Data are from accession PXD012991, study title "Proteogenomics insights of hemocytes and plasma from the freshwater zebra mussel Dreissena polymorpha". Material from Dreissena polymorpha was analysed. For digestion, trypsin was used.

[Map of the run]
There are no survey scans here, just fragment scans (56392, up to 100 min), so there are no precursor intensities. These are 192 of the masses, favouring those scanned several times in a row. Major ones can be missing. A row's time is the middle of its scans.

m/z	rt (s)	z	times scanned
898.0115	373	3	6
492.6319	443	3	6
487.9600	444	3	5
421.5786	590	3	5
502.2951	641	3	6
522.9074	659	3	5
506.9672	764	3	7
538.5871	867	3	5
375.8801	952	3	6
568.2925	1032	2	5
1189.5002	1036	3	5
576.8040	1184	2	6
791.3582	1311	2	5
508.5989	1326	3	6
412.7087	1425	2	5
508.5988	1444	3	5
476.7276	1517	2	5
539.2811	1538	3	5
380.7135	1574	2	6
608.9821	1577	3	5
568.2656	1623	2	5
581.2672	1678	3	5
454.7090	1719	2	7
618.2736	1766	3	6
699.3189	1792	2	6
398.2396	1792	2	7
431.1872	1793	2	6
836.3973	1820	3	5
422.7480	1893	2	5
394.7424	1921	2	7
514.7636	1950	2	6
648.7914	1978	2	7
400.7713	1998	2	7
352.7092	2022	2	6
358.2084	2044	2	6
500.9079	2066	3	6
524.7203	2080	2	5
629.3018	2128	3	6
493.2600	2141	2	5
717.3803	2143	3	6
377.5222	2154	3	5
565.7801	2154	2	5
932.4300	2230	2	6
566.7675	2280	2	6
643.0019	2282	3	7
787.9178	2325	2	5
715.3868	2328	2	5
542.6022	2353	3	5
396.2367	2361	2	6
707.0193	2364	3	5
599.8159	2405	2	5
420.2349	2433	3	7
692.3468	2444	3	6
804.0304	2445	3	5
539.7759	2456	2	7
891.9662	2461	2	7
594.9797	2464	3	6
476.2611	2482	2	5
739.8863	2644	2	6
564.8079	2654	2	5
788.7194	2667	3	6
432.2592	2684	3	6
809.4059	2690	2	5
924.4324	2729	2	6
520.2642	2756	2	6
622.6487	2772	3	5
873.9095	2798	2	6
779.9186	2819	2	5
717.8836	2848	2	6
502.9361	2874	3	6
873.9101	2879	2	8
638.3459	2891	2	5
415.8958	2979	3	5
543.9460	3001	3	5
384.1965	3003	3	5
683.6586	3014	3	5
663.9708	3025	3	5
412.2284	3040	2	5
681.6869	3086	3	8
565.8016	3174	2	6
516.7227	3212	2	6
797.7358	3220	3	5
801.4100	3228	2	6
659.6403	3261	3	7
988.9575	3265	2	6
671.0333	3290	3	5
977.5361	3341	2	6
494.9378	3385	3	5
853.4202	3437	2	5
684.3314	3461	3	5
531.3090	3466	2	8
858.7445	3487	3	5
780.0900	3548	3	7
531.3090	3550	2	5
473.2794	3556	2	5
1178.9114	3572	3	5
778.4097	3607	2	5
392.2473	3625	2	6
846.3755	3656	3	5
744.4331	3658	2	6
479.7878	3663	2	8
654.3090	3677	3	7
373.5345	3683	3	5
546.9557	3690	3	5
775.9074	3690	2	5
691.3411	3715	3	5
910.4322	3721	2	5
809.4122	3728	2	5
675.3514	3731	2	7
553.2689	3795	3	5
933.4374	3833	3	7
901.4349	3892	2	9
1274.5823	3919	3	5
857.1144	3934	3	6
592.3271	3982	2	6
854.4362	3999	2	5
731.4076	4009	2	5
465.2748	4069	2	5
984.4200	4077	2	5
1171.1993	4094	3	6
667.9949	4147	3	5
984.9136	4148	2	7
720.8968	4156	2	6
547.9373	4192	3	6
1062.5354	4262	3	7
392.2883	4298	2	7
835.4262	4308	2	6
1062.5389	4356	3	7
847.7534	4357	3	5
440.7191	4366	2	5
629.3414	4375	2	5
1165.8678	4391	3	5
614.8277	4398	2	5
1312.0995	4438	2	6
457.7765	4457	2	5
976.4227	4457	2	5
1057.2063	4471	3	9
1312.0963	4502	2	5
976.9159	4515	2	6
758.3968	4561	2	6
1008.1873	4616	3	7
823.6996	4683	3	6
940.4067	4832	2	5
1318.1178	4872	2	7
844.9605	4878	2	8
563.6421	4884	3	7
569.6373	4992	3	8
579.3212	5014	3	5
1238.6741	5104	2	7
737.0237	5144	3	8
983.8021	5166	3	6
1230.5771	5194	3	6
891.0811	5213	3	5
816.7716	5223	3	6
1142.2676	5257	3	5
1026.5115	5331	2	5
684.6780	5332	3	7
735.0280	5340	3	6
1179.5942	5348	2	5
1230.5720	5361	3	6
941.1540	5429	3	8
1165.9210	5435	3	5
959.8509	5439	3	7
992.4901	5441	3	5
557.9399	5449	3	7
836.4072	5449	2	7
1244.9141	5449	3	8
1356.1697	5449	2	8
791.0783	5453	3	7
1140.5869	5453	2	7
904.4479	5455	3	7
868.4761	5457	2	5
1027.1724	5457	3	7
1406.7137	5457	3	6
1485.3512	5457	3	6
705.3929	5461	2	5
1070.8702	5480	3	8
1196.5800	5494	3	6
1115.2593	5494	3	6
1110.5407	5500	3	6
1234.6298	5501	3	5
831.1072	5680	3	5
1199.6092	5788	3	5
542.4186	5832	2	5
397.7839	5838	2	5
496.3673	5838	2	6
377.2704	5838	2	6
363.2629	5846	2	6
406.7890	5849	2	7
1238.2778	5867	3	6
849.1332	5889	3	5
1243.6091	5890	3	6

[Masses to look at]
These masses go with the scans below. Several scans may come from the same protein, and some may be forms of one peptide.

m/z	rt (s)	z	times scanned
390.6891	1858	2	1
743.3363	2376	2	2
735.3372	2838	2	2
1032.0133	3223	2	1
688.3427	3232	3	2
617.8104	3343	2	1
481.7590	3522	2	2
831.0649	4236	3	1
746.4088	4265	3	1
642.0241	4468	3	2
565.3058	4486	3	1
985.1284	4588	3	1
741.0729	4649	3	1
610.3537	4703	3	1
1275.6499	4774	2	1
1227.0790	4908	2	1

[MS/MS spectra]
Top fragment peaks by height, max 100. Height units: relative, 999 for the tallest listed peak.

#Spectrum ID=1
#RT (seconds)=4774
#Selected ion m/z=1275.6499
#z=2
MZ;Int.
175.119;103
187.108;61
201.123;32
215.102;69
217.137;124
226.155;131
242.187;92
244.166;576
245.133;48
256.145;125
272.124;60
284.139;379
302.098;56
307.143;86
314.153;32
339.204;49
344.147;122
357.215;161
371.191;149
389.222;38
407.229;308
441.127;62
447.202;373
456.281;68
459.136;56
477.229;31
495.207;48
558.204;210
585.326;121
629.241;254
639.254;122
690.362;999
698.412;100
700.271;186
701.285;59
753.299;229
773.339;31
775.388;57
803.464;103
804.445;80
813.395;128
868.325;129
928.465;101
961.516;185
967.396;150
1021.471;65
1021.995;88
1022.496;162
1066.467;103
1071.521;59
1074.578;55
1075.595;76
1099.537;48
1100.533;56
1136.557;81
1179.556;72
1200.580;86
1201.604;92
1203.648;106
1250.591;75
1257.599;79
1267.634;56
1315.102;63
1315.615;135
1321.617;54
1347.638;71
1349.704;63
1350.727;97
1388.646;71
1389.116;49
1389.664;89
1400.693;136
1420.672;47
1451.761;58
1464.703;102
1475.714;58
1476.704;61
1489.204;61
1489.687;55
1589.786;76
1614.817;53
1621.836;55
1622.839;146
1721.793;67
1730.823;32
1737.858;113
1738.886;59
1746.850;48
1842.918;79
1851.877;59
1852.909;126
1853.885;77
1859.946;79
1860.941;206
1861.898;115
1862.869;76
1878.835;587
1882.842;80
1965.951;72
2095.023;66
Fragment assignments:
690.362 y5
244.166 y2
447.202 PWY internal
407.229 y3
1860.941 b17
961.516 y8
357.215 b3
1622.839 y14
226.155 y2-H2O
1852.909 y16
344.147 DVE internal
585.326 b5
1737.858 y15
1203.648 y10
803.464 y6
928.465 b8
698.412 b6
1350.727 y11
242.187 b2
1200.580 b11
1842.918 b17-H2O
1589.786 b14
1965.951 y17
1347.638 b12
456.281 b4
2095.023 y18
1476.704 b13
1451.761 y12
1100.533 b10 M+1
1074.578 y9
339.204 b3-H2O
1099.537 b10
389.222 y3-H2O
1730.823 b16-NH3
Candidate peptides:
  LKDVELDDGNTFQ(deam)ISALPWYPK (more likely than not)
Protein: SAM-dependent MTase RsmB/NOP-type domain-containing protein (DPMN_169396, A0A9D4IC68), if the peptide is right

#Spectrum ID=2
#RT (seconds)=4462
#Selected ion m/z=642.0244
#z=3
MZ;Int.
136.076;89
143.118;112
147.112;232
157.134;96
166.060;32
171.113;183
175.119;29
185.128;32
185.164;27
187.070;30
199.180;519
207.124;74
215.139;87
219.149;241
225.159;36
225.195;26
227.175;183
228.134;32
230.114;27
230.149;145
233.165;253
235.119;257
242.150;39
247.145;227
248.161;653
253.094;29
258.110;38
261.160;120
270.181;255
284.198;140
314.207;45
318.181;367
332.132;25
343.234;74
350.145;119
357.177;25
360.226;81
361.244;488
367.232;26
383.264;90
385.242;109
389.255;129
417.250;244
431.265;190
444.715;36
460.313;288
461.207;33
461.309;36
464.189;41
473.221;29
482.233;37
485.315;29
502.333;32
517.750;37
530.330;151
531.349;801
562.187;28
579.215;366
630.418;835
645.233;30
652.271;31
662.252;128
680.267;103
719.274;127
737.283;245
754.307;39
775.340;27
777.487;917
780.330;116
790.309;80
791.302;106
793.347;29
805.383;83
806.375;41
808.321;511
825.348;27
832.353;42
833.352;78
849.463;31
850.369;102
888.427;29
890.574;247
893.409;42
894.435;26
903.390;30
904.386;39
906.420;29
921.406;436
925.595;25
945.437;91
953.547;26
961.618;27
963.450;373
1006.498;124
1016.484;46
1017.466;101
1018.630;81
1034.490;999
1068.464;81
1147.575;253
Fragment assignments:
1034.490 b10
777.487 y7
630.418 y6
531.349 y5
248.161 y2
199.180 a2
361.244 y3
963.450 b9
318.181 FVA internal
579.215 PHDND internal
460.313 y4
235.119 PH internal
270.181 VAV internal
233.165 LF-CO internal
1147.575 b11
890.574 y8
417.250 FVAV internal
219.149 FV-CO internal
147.112 y1
247.145 FV internal
431.265 ALFV internal
227.175 b2
171.113 VA internal
230.149 y2-H2O
284.198 AVI internal
1006.498 a10
261.160 LF internal
350.145 PHD internal
143.118 VA-CO internal
385.242 AVIT internal
680.267 PHDNDT internal
1017.466 b10-NH3
157.134 AL-CO internal
945.437 b9-H2O
383.264 VAVI internal
215.139 IT internal
805.383 b7
360.226 LFV internal
1018.630 y10
343.234 y3-H2O
207.124 PH-CO internal
1016.484 b10-H2O
314.207 VIT internal
464.189 PHDN internal
242.150 GAL internal
517.750 b10++
482.233 b9++
444.715 b8-H2O++
185.128 AL internal
906.420 b8
888.427 b8-H2O
253.094 HD internal
473.221 b9-H2O++
230.114 TGA internal
961.618 y9
Candidate peptides:
  ILPHDNDTGALFVAVITK (almost certain)
Protein: SAM-dependent MTase RsmB/NOP-type domain-containing protein (DPMN_169396, A0A9D4IC68)

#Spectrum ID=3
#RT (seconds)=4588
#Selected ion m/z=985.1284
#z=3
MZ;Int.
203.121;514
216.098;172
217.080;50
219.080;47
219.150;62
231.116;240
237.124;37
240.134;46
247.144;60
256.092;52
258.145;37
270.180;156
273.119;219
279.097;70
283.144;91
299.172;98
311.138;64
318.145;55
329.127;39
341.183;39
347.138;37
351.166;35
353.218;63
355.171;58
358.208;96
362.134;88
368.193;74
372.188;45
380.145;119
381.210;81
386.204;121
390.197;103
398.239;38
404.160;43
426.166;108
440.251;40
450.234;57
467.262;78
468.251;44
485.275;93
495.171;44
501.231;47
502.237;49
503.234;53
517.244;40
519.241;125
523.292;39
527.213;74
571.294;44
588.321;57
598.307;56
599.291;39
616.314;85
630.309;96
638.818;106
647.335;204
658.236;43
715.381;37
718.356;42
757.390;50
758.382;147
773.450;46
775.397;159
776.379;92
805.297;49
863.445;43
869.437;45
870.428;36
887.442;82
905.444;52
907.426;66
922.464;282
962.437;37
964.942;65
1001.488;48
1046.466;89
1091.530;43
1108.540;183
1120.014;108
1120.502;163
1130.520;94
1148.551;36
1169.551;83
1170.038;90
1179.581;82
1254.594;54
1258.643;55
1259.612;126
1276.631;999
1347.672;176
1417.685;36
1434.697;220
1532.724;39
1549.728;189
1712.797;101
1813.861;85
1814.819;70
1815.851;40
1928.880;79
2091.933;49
Fragment assignments:
1276.631 y10
203.121 a2
922.464 y7
231.116 b2
1434.697 y12
273.119 SQG internal
647.335 y5
1549.728 y13
1108.540 y8
1347.672 y11
216.098 SQ internal
775.397 y6
270.180 GLV internal
1259.612 y10-NH3
519.241 y4
386.204 QKE internal
380.145 YDT internal
1120.014 y18++
426.166 FYD internal
638.818 y10++
390.197 y3
1712.797 y14
299.172 QGL internal
630.309 y5-NH3
283.144 FY-CO internal
1046.466 y17++
362.134 YDT-H2O internal
616.314 b6
1813.861 y15
1169.551 y19++
1179.581 y9
1928.880 y16
527.213 FYDT internal
368.193 QKE-H2O internal
279.097 YD internal
907.426 y15++
964.942 y16++
311.138 FY internal
219.150 VF-CO internal
247.144 VF internal
588.321 a6
598.307 b6-H2O
318.145 b3
1254.594 y21++
503.234 b5
905.444 y7-NH3
757.390 y6-H2O
217.080 DT internal
2091.933 y17
501.231 y4-H2O
219.080 MS internal
240.134 APA internal
372.188 y3-H2O
495.171 DTYD internal
1091.530 y8-NH3
404.160 MSQG internal
599.291 b6-NH3
1532.724 y13-NH3
329.127 MSQ-H2O internal
523.292 LVFY internal
398.239 QGLV internal
347.138 MSQ internal
258.145 y2-H2O
715.381 b7
1417.685 y12-NH3
Candidate peptides:
  VMSQGLVFYDTYDSAPAWFQKENEK (almost certain)
Protein: SAM-dependent MTase RsmB/NOP-type domain-containing protein (DPMN_169396, A0A9D4IC68)

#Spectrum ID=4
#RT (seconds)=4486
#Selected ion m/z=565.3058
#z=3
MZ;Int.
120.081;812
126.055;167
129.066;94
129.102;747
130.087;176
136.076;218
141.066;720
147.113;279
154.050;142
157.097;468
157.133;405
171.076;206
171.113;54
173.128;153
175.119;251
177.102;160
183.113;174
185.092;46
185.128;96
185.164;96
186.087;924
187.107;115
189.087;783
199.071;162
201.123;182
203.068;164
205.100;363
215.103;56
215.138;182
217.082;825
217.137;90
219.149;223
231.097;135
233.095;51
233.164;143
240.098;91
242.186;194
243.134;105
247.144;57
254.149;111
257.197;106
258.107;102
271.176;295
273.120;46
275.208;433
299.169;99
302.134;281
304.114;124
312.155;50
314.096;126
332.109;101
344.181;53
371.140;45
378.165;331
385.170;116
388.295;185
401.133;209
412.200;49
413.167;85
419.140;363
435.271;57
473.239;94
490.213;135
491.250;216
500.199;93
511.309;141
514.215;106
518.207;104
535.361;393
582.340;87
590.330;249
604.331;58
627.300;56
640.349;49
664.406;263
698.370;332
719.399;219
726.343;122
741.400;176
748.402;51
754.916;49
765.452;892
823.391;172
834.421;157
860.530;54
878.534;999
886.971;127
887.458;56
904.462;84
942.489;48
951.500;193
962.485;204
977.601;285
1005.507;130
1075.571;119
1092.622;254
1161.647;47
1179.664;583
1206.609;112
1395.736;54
Fragment assignments:
878.534 y7
186.087 b3
765.452 y6
120.081 immonium F
129.102 y1-H2O
1179.664 y10
275.208 y2
535.361 y4
419.140 SESD internal
698.370 y12++
378.165 TEF internal
271.176 a4
977.601 y8
302.134 SDV internal
147.113 y1
664.406 y5
1092.622 y9
590.330 y10++
491.250 LTEF internal
388.295 y3
130.087 y1-NH3
314.096 ESD-H2O internal
304.114 SES internal
257.197 y2-H2O
332.109 ESD internal
299.169 b4
1395.736 y12
860.530 y7-H2O
344.181 LTE internal
754.916 y13++
1161.647 y10-H2O
Candidate peptides:
  GGALSESDVLTEFLKK (almost certain)
Protein: SAM-dependent MTase RsmB/NOP-type domain-containing protein (DPMN_169396, A0A9D4IC68)

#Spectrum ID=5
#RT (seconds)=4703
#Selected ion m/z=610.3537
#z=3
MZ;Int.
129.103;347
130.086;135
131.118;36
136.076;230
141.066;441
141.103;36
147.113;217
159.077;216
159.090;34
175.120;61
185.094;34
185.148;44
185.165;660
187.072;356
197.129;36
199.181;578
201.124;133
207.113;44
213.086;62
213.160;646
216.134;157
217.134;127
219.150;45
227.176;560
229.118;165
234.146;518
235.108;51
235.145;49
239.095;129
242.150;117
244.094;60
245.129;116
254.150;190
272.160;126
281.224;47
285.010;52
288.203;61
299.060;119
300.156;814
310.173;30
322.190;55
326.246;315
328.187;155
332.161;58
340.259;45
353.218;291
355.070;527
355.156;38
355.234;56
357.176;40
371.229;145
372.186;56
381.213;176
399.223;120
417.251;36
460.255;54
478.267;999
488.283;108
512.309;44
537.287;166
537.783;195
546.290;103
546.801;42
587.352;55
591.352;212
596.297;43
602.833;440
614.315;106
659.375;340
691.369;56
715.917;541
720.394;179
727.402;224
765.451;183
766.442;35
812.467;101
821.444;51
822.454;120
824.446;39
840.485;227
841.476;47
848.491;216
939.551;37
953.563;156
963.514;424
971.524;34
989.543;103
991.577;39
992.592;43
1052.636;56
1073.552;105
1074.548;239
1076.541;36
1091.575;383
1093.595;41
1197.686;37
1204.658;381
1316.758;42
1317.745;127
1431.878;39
Fragment assignments:
478.267 y4
300.156 b3
185.165 LV-CO internal
213.160 LV internal
199.181 LL-CO internal
227.176 LL internal
715.917 y12++
234.146 y2
602.833 y10++
963.514 y8
1091.575 y9
1204.658 y10
187.072 b2
129.103 y1-H2O
659.375 y11++
326.246 LVL internal
1074.548 y9-NH3
147.113 y1
848.491 y7
159.077 a2
591.352 y5
537.783 y9-NH3++
765.451 y13++
720.394 y6
381.213 y3
537.287 y9-H2O++
229.118 DL internal
216.134 y2-H2O
328.187 DLV internal
371.229 a4
130.086 y1-NH3
201.124 DL-CO internal
217.134 PF-CO internal
1317.745 y11
272.160 a3
399.223 b4
242.150 LQ internal
245.129 PF internal
546.290 y9++
244.094 QD internal
332.161 PFS internal
372.186 QDK internal
355.234 LLQ internal
460.255 y4-H2O
235.108 FS internal
340.259 LLL internal
207.113 FS-CO internal
512.309 b5
357.176 LQD internal
Candidate peptides:
  ADLVLLLQDKELPFSK (almost certain)
Protein: a variant or close relative of SAM-dependent MTase RsmB/NOP-type domain-containing protein (DPMN_169396, A0A9D4IC68)

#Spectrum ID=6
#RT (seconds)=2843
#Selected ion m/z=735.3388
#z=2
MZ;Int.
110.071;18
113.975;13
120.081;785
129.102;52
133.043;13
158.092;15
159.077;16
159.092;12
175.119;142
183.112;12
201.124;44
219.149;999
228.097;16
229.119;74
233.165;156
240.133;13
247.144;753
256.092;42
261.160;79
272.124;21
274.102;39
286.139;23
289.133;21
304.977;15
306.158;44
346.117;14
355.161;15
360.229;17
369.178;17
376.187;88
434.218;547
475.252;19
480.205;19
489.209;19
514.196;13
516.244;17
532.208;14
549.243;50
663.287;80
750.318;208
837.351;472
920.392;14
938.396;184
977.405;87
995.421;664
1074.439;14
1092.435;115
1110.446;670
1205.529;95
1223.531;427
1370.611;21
Fragment assignments:
219.149 a2
120.081 immonium F
247.144 b2
1110.446 y11
995.421 y10
434.218 y4
837.351 y8
1223.531 y12
750.318 y7
938.396 y9
233.165 FL-CO internal
175.119 y1
1092.435 y11-H2O
1205.529 y12-H2O
376.187 FLD internal
977.405 y10-H2O
663.287 y6
261.160 FL internal
229.119 LD internal
549.243 y5
306.158 y2
201.124 LD-CO internal
256.092 DGT-H2O internal
274.102 DGT internal
286.139 LDG internal
1370.611 y13
289.133 y2-NH3
475.252 b4
489.209 y10-H2O++
360.229 b3
159.077 GT internal
158.092 y1-NH3
920.392 y9-H2O
Candidate peptides:
  VFLDGTSSNDGAMR (almost certain)
Protein: SAM-dependent MTase RsmB/NOP-type domain-containing protein (DPMN_169396, A0A9D4IC68)

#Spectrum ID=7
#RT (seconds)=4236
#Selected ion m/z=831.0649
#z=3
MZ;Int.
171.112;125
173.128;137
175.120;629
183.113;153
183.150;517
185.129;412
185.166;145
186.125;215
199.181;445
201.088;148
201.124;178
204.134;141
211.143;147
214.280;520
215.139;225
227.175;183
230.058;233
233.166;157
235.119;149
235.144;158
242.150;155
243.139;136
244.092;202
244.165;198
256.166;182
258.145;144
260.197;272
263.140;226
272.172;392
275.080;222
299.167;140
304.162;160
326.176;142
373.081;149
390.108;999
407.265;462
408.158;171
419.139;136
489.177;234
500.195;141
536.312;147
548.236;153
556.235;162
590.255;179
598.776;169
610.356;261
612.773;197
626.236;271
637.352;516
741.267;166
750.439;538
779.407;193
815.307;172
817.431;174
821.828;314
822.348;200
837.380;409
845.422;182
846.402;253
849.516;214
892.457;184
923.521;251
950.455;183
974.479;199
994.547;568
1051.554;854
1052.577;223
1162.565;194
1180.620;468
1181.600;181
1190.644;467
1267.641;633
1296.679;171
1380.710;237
Fragment assignments:
390.108 b3
1051.554 y9
1267.641 y11
750.439 y6
637.352 y5
1180.620 y10
407.265 y3
821.828 b16++
260.197 y2
626.236 b5
1380.710 y12
489.177 b4
275.080 b2
849.516 y7
612.773 b12++
741.267 b6
556.235 b11++
242.150 GAL internal
373.081 b3-NH3
536.312 y4
204.134 y3++
419.139 SESD internal
Candidate peptides:
  C(cam)NDVHDGKGGALSESDVLTEFLK (almost certain)
Protein: SAM-dependent MTase RsmB/NOP-type domain-containing protein (DPMN_169396, A0A9D4IC68)

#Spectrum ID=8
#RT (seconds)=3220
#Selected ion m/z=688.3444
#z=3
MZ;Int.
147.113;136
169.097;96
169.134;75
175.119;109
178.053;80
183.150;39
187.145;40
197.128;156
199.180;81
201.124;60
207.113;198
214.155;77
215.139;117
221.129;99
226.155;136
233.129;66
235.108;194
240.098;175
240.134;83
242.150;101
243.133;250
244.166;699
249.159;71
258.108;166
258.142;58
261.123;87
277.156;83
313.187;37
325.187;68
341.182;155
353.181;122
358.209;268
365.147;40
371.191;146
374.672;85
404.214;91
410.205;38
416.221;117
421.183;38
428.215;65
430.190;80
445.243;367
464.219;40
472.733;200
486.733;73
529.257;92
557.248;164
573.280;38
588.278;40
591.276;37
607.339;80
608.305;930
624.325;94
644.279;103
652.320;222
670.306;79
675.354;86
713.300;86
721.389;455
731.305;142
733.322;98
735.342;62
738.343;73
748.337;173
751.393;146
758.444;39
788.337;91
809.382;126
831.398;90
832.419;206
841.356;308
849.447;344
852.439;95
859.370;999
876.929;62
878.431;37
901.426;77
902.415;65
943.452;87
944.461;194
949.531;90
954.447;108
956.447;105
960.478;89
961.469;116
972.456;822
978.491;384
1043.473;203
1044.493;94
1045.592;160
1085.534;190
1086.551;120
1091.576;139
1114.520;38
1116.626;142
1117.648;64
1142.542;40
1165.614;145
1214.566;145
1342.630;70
Fragment assignments:
859.370 b9
608.305 y5
972.456 b10
244.166 y2
721.389 y6
978.491 y8
445.243 y4
849.447 y7
841.356 b9-H2O
358.209 y3
243.133 LE internal
832.419 y7-NH3
944.461 a10
1085.534 b11
240.098 EQ-H2O internal
258.108 EQ internal
557.248 b6
341.182 y3-NH3
371.191 LEQ internal
731.305 b8
1091.576 y9
226.155 y2-H2O
147.113 y1
353.181 LEQ-H2O internal
215.139 LE-CO internal
416.221 y7-H2O++
961.469 y8-NH3
954.447 b10-H2O
644.279 b7
242.150 QI internal
960.478 y8-H2O
713.300 b8-H2O
277.156 IY internal
430.190 b9++
901.426 b17-H2O++
214.155 QI-CO internal
486.733 b10++
249.159 IY-CO internal
1342.630 b13
428.215 y4-NH3
365.147 YSN internal
421.183 b9-H2O++
591.276 y5-NH3
Candidate peptides:
  AGAGYHSSQILEQIYSNPK (almost certain)
Protein: a variant or close relative of SAM-dependent MTase RsmB/NOP-type domain-containing protein (DPMN_169396, A0A9D4IC68)

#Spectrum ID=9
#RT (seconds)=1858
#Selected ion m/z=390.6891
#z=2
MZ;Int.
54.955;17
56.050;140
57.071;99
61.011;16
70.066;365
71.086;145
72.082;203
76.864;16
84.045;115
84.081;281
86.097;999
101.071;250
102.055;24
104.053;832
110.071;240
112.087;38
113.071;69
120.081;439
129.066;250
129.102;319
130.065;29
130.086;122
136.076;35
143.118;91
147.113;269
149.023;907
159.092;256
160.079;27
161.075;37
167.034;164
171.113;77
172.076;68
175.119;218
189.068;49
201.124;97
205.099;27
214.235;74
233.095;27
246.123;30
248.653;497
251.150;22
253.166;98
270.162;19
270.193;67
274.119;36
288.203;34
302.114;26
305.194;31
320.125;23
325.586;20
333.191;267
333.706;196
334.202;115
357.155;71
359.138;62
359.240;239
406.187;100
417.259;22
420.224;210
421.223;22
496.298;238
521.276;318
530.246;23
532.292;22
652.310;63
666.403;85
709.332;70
Fragment assignments:
104.053 immonium M
129.102 y1-H2O
521.276 y4
84.081 immonium K-NH3
147.113 y1
333.191 y2
159.092 immonium W
101.071 a2
129.066 b2
420.224 y3
130.086 y1-NH3
709.332 y6
652.310 y5
302.114 MTS-H2O internal
320.125 MTS internal
Candidate peptides:
  AGMTSWK (almost certain)
Protein: SAM-dependent MTase RsmB/NOP-type domain-containing protein (DPMN_169396, A0A9D4IC68)

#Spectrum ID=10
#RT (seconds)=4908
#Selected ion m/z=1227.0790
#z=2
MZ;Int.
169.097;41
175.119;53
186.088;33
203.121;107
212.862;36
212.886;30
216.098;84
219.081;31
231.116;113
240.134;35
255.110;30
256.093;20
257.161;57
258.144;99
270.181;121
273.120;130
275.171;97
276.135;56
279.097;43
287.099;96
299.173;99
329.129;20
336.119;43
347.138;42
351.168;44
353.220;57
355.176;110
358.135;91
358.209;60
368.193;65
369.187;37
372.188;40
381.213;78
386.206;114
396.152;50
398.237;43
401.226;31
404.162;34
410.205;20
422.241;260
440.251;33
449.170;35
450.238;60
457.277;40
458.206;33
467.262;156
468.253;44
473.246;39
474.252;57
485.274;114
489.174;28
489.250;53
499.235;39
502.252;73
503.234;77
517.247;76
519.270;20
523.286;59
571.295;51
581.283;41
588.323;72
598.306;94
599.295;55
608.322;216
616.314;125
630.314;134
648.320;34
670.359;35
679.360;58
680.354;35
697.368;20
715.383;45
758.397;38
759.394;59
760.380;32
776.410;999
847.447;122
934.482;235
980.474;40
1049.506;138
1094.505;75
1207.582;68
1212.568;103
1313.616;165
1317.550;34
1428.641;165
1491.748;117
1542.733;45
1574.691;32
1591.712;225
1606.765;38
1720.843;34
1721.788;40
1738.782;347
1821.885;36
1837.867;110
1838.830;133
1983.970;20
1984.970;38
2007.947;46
Relative to scan 3, the neutral mass is about 500.22 Da lighter. Recurring here: scan 3's b2, b5, b6 and b7. Shifted by that mass: that scan's y6 to 275.171 (y2 here), y7 to 422.241 (y3 here), y8 to 608.322 (y4 here), y9 to 679.360 (y5 here), y10 to 776.410 (y6 here).
Fragment assignments:
776.410 y6
1738.782 y14
422.241 y3
934.482 y8
1591.712 y13
608.322 y4
1428.641 y12
1313.616 y11
1049.506 y9
273.120 SQG internal
616.314 b6
847.447 y7
270.181 GLV internal
386.206 SQGL internal
231.116 b2
355.176 PAW internal
1837.867 y15
203.121 a2
1212.568 y10
299.173 QGL internal
258.144 y2-NH3
275.171 y2
598.306 b6-H2O
216.098 SQ internal
503.234 b5
588.323 a6
759.394 y6-NH3
679.360 y5
257.161 y2-H2O
276.135 FQ internal
599.295 b6-NH3
2007.947 y17
715.383 b7
279.097 YD internal
347.138 MSQ internal
169.097 AP internal
240.134 APA internal
404.162 MSQG internal
186.088 QG internal
1574.691 y13-NH3
219.081 MS internal
255.110 SQG-H2O internal
329.129 MSQ-H2O internal
410.205 VFY internal
697.368 b7-H2O
Candidate peptides:
  VMSQGLVFYDTYDSAPAWFQK (almost certain)
Protein: SAM-dependent MTase RsmB/NOP-type domain-containing protein (DPMN_169396, A0A9D4IC68)

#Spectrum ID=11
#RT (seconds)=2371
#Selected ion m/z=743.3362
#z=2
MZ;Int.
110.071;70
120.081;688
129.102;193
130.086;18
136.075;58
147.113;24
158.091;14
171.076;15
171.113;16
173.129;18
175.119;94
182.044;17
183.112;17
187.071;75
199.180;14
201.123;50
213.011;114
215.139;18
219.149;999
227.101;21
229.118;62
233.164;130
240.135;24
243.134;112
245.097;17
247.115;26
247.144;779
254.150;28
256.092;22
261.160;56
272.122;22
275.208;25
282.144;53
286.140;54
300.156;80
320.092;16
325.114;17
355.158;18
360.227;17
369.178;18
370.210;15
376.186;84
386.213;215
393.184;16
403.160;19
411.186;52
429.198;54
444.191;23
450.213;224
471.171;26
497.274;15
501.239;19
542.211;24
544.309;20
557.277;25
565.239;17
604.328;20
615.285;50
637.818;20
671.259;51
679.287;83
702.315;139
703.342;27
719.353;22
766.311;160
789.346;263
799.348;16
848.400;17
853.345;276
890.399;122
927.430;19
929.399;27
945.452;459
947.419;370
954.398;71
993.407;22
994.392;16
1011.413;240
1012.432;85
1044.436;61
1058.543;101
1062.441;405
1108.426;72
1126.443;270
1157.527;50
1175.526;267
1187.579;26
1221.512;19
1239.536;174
Relative to scan 6, the neutral mass is about 15.99 Da heavier. The peaks in common include scan 6's b2, b3 and y1. Moved by the same mass: that scan's y4 to 450.213, y5 to 565.239, y6 to 679.287, y7 to 766.311, y8 to 853.345.
Fragment assignments:
219.149 a2
247.144 b2
120.081 immonium F
1062.441 y11-CH4SO
947.419 y10-CH4SO
853.345 y8
1126.443 y11
1175.526 y12-CH4SO
789.346 y8-CH4SO
1011.413 y10
450.213 y4
386.213 y4-CH4SO
1239.536 y12
766.311 y7
702.315 y7-CH4SO
233.164 FL-CO internal
890.399 y9-CH4SO
175.119 y1
376.186 FLD internal
679.287 y6
1108.426 y11-H2O
954.398 y9
229.118 LD internal
261.160 FL internal
286.140 LDG internal
201.123 LD-CO internal
615.285 y6-CH4SO
993.407 y10-H2O
501.239 y5-CH4SO
1221.512 y12-H2O
565.239 y5
360.227 b3
393.184 y3
994.392 y10-NH3
158.091 y1-NH3
Candidate peptides:
  VFLDGTSSNDGAM(ox)R (almost certain)
Protein: SAM-dependent MTase RsmB/NOP-type domain-containing protein (DPMN_169396, A0A9D4IC68)
Likely also present: EGLELPEDEAEKK/2 at m/z 743.87, with y1 147.113, b2 187.071, y2 275.208, b3 300.156, b4 429.198, y5 604.328, y6 719.353, y7 848.400, y8 945.452, y10 1187.579

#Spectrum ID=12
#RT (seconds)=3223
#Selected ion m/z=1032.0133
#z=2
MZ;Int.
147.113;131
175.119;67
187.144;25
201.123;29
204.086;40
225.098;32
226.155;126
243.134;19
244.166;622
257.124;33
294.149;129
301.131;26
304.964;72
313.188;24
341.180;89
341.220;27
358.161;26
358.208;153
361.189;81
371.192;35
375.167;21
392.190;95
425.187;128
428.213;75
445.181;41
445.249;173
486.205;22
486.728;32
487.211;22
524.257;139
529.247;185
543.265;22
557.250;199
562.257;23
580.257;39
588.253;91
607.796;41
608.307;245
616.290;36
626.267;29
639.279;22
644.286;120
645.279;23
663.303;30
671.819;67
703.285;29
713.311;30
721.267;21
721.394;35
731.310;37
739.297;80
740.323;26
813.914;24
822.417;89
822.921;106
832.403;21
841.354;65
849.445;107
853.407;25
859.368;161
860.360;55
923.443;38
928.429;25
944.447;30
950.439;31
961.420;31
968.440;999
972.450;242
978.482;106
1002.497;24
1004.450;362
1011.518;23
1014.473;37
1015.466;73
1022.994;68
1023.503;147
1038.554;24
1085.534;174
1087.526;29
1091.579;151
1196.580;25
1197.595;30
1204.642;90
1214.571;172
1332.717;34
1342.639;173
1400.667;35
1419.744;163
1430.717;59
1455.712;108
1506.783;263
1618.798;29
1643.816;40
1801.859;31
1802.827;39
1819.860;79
Same neutral mass as scan 8, in a different charge state and at about the same time. Recurring here: scan 8's y2, y3, y4, y5, y6, y7, y8 and y9.
Fragment assignments:
244.166 y2
1506.783 y13
608.307 y5
972.450 b10
557.250 b6
529.247 a6
1085.534 b11
445.249 y4
1342.639 b13
1214.571 b12
1419.744 y12
859.368 b9
358.208 y3
1091.579 y9
1023.503 precursor-NH3++
147.113 y1
226.155 y2-H2O
644.286 b7
1455.712 b14
849.445 y7
822.921 y14++ M+1
978.482 y8
1204.642 y10
341.180 y3-NH3
822.417 y14++
1819.860 b17
428.213 y4-NH3
1022.994 precursor-H2O++
671.819 b13++
841.354 b9-H2O
445.181 GYHS internal
607.796 b12++
1643.816 y14
1802.827 b17-NH3
923.443 y16-H2O++
731.310 b8
371.192 LEQ internal
721.394 y6
1332.717 y11
257.124 b4
486.728 b10++
225.098 HS internal
950.439 b18-NH3++
1801.859 b17-H2O
663.303 b13-NH3++
713.311 b8-H2O
1618.798 b15
626.267 b7-H2O
301.131 YH internal
853.407 b16++
1196.580 b12-H2O
813.914 y14-NH3++
543.265 b11++
243.134 LE internal
Candidate peptides:
  AGAGYHSSQILEQIYSNPK (almost certain)
Protein: a variant or close relative of SAM-dependent MTase RsmB/NOP-type domain-containing protein (DPMN_169396, A0A9D4IC68)

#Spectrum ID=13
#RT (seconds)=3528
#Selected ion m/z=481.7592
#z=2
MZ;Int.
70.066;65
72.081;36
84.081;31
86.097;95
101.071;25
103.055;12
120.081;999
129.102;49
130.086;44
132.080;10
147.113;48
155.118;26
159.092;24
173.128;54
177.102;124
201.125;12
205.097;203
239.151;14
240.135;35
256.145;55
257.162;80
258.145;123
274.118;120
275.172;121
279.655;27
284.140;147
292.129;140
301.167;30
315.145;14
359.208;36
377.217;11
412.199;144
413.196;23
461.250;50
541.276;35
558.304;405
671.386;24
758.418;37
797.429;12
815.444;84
Fragment assignments:
120.081 immonium F
558.304 y4
205.097 b2
284.140 PW internal
412.199 PWQ internal
292.129 b3
177.102 a2
258.145 y2-NH3
275.172 y2
274.118 b3-H2O
86.097 immonium L/I
815.444 y7
257.162 y2-H2O
70.066 immonium P
256.145 PW-CO internal
173.128 SL-CO internal
461.250 y3
129.102 y1-H2O
147.113 y1
130.086 y1-NH3
758.418 y6
541.276 y4-NH3
84.081 immonium K-NH3
279.655 y4++
101.071 immonium Q
671.386 y5
159.092 immonium W
315.145 WQ internal
797.429 y7-H2O
201.125 SL internal
Candidate peptides:
  FGSLPWQK (almost certain)
Protein: SAM-dependent MTase RsmB/NOP-type domain-containing protein (DPMN_169396, A0A9D4IC68)

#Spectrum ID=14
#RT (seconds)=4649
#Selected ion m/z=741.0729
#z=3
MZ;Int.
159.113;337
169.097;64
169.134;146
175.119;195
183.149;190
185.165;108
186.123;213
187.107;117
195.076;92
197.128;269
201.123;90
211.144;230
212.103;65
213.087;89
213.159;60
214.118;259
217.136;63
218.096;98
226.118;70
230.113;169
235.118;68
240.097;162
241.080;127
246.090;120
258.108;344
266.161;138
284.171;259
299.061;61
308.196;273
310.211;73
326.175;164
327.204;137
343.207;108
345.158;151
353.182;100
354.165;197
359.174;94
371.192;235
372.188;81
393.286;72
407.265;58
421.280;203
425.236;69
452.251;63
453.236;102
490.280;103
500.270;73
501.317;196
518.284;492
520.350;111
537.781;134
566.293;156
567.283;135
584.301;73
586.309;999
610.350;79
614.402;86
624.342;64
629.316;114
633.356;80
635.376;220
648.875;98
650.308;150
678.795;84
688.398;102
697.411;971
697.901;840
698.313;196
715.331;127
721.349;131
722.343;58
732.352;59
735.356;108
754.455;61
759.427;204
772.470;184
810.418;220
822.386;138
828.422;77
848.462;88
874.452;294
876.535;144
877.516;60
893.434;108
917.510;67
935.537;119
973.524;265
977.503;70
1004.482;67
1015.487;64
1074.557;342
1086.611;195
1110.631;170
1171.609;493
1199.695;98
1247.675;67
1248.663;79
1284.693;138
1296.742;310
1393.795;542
Fragment assignments:
697.411 y12++
1393.795 y12
518.284 y4
258.108 b2
1296.742 y11
874.452 y7
308.196 IPP internal
973.524 y8
284.171 y2
371.192 b3
635.376 PPLLVD internal
810.418 b7-H2O
759.427 y6
421.280 IPPL internal
354.165 b3-NH3
698.313 b6-NH3
1086.611 y9
230.113 a2
240.097 b2-H2O
566.293 b5-H2O
345.158 VNM internal
266.161 y2-H2O
327.204 IVN internal
567.283 b5-NH3
241.080 b2-NH3
629.316 y5-NH3
520.350 PPLLV internal
453.236 b4-NH3
688.398 y12-H2O++
353.182 b3-H2O
648.875 y11++
1199.695 y10
359.174 NMI internal
828.422 b7
500.270 y4-H2O
584.301 b5
917.510 y16-NH3++
452.251 b4-H2O
Candidate peptides:
  QEIVNMIPPLLVDIQPHHK (highly likely)
Protein: SAM-dependent MTase RsmB/NOP-type domain-containing protein (DPMN_169396, A0A9D4IC68)

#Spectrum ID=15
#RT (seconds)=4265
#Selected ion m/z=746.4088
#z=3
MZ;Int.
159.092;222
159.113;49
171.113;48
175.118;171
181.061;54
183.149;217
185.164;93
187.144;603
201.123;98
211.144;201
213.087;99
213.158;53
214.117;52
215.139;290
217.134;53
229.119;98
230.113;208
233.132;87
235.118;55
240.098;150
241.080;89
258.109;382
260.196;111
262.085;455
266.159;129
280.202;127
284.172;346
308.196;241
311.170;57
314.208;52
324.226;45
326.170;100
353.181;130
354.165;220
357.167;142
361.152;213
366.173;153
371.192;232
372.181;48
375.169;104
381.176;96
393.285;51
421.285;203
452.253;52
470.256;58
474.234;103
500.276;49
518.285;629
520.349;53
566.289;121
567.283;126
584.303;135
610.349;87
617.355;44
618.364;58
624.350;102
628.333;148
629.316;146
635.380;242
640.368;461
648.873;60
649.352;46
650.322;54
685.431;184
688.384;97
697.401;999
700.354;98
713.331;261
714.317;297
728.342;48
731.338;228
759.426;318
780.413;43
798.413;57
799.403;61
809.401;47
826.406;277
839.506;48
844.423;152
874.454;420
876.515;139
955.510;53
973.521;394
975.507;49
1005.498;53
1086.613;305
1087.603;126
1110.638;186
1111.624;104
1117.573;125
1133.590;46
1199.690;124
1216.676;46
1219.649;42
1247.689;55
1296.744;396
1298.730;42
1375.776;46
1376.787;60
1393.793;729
Relative to scan 14, the neutral mass is about 16.01 Da heavier. Recurring here: that scan's y7, y8, y9, y10, y11, y11++, y12 and y12++. Shifted by that mass: scan 14's b7 to 844.423.
Fragment assignments:
697.401 y12++
1393.793 y12
518.285 y4
640.368 y11-NH3++
262.085 NM(ox) internal
874.454 y7
1296.744 y11
973.521 y8
258.109 b2
284.172 y2
759.426 y6
1086.613 y9
714.317 b6-NH3
826.406 b7-H2O
713.331 b6-H2O
635.380 PPLLVD internal
308.196 IPP internal
371.192 b3
731.338 b6
354.165 b3-NH3
183.149 IP-CO internal
361.152 VNM(ox) internal
230.113 a2
211.144 IP internal
844.423 b7
240.098 b2-H2O
629.316 y5-NH3
584.303 b5
353.181 b3-H2O
266.159 y2-H2O
567.283 b5-NH3
1199.690 y10
566.289 b5-H2O
375.169 NM(ox)I internal
229.119 DI internal
201.123 DI-CO internal
185.164 IV-CO internal
241.080 b2-NH3
648.873 y11++
1376.787 y12-H2O M+1
470.256 b4
235.118 PH internal
213.158 IV internal
520.349 PPLLV internal
955.510 y8-H2O
452.253 b4-H2O
214.117 VN internal
500.276 y4-H2O
372.181 PHH internal
1375.776 y12-H2O
324.226 PLL internal
Candidate peptides:
  QEIVNM(ox)IPPLLVDIQPHHK (almost certain)
Protein: SAM-dependent MTase RsmB/NOP-type domain-containing protein (DPMN_169396, A0A9D4IC68)

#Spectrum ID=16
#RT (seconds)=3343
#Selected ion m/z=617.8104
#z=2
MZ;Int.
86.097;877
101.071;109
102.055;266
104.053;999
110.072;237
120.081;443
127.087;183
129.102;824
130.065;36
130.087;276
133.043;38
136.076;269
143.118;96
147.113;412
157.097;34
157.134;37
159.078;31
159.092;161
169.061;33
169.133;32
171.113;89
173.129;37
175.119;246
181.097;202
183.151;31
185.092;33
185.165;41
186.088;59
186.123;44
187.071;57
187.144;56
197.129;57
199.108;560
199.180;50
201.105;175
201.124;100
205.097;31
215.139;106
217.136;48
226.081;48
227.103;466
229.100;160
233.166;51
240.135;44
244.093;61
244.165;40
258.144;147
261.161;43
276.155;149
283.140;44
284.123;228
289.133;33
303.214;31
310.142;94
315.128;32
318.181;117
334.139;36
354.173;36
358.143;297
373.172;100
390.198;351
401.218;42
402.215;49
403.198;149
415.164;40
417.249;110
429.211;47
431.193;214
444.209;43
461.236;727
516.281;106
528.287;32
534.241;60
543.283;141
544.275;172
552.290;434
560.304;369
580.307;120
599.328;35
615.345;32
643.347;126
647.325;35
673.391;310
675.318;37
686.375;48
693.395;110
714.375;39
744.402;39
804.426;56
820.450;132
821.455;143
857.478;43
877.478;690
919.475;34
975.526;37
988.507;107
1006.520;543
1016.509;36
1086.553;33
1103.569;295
Fragment assignments:
104.053 immonium M
86.097 immonium L/I
129.102 y1-H2O
461.236 y4
877.478 y8
199.108 PE-CO internal
1006.520 y9
227.103 PE internal
120.081 immonium F
552.290 y10++
147.113 y1
560.304 y5
390.198 y3
673.391 y6
358.143 b3
1103.569 y10
130.087 y1-NH3
102.055 immonium E
284.123 PEG internal
431.193 PEGF internal
201.105 a2
544.275 PEGFL internal
229.100 b2
276.155 y2
258.144 y2-H2O
820.450 y7
643.347 PEGFLV internal
318.181 GFL internal
417.249 GFLV internal
988.507 y9-H2O
373.172 y3-NH3
143.118 VA-CO internal
171.113 VA internal
244.093 NE internal
186.088 AN internal
187.071 EG internal
233.166 FL-CO internal
402.215 y7-NH3++
226.081 NE-H2O internal
444.209 y4-NH3
261.161 FL internal
415.164 b4
675.318 b6
334.139 EGF internal
647.325 a6
1086.553 y10-NH3
169.061 EG-H2O internal
315.128 ANE internal
159.078 EG-CO internal
205.097 GF internal
Candidate peptides:
  MPEGFLVANEK (almost certain)
Protein: SAM-dependent MTase RsmB/NOP-type domain-containing protein (DPMN_169396, A0A9D4IC68)

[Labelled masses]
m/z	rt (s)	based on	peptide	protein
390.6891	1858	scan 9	AGMTSWK	SAM-dependent MTase RsmB/NOP-type domain-containing protein (A0A9D4IC68)
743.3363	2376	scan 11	VFLDGTSSNDGAM(ox)R	SAM-dependent MTase RsmB/NOP-type domain-containing protein (A0A9D4IC68)
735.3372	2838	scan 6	VFLDGTSSNDGAMR	SAM-dependent MTase RsmB/NOP-type domain-containing protein (A0A9D4IC68)
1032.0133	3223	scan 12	AGAGYHSSQILEQIYSNPK	a variant or close relative of SAM-dependent MTase RsmB/NOP-type domain-containing protein (A0A9D4IC68)
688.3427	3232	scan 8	AGAGYHSSQILEQIYSNPK	a variant or close relative of SAM-dependent MTase RsmB/NOP-type domain-containing protein (A0A9D4IC68)
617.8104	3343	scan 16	MPEGFLVANEK	SAM-dependent MTase RsmB/NOP-type domain-containing protein (A0A9D4IC68)
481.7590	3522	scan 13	FGSLPWQK	SAM-dependent MTase RsmB/NOP-type domain-containing protein (A0A9D4IC68)
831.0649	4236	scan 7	C(cam)NDVHDGKGGALSESDVLTEFLK	SAM-dependent MTase RsmB/NOP-type domain-containing protein (A0A9D4IC68)
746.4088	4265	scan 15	QEIVNM(ox)IPPLLVDIQPHHK	SAM-dependent MTase RsmB/NOP-type domain-containing protein (A0A9D4IC68)
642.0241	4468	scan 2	ILPHDNDTGALFVAVITK	SAM-dependent MTase RsmB/NOP-type domain-containing protein (A0A9D4IC68)
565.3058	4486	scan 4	GGALSESDVLTEFLKK	SAM-dependent MTase RsmB/NOP-type domain-containing protein (A0A9D4IC68)
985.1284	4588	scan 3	VMSQGLVFYDTYDSAPAWFQKENEK	SAM-dependent MTase RsmB/NOP-type domain-containing protein (A0A9D4IC68)
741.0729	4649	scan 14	QEIVNMIPPLLVDIQPHHK	SAM-dependent MTase RsmB/NOP-type domain-containing protein (A0A9D4IC68)
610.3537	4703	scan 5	ADLVLLLQDKELPFSK	a variant or close relative of SAM-dependent MTase RsmB/NOP-type domain-containing protein (A0A9D4IC68)
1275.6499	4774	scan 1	LKDVELDDGNTFQ(deam)ISALPWYPK (uncertain)	SAM-dependent MTase RsmB/NOP-type domain-containing protein (A0A9D4IC68), if the peptide is right
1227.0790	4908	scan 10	VMSQGLVFYDTYDSAPAWFQK	SAM-dependent MTase RsmB/NOP-type domain-containing protein (A0A9D4IC68)

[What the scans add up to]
- Scans 2, 3, 4, 5, 6, 7, 8, 9, 10, 11, 12, 13, 14, 15 and 16: 12 peptides of SAM-dependent MTase RsmB/NOP-type domain-containing protein (DPMN_169396, A0A9D4IC68) or of its close relatives. Scan 1 may belong here too.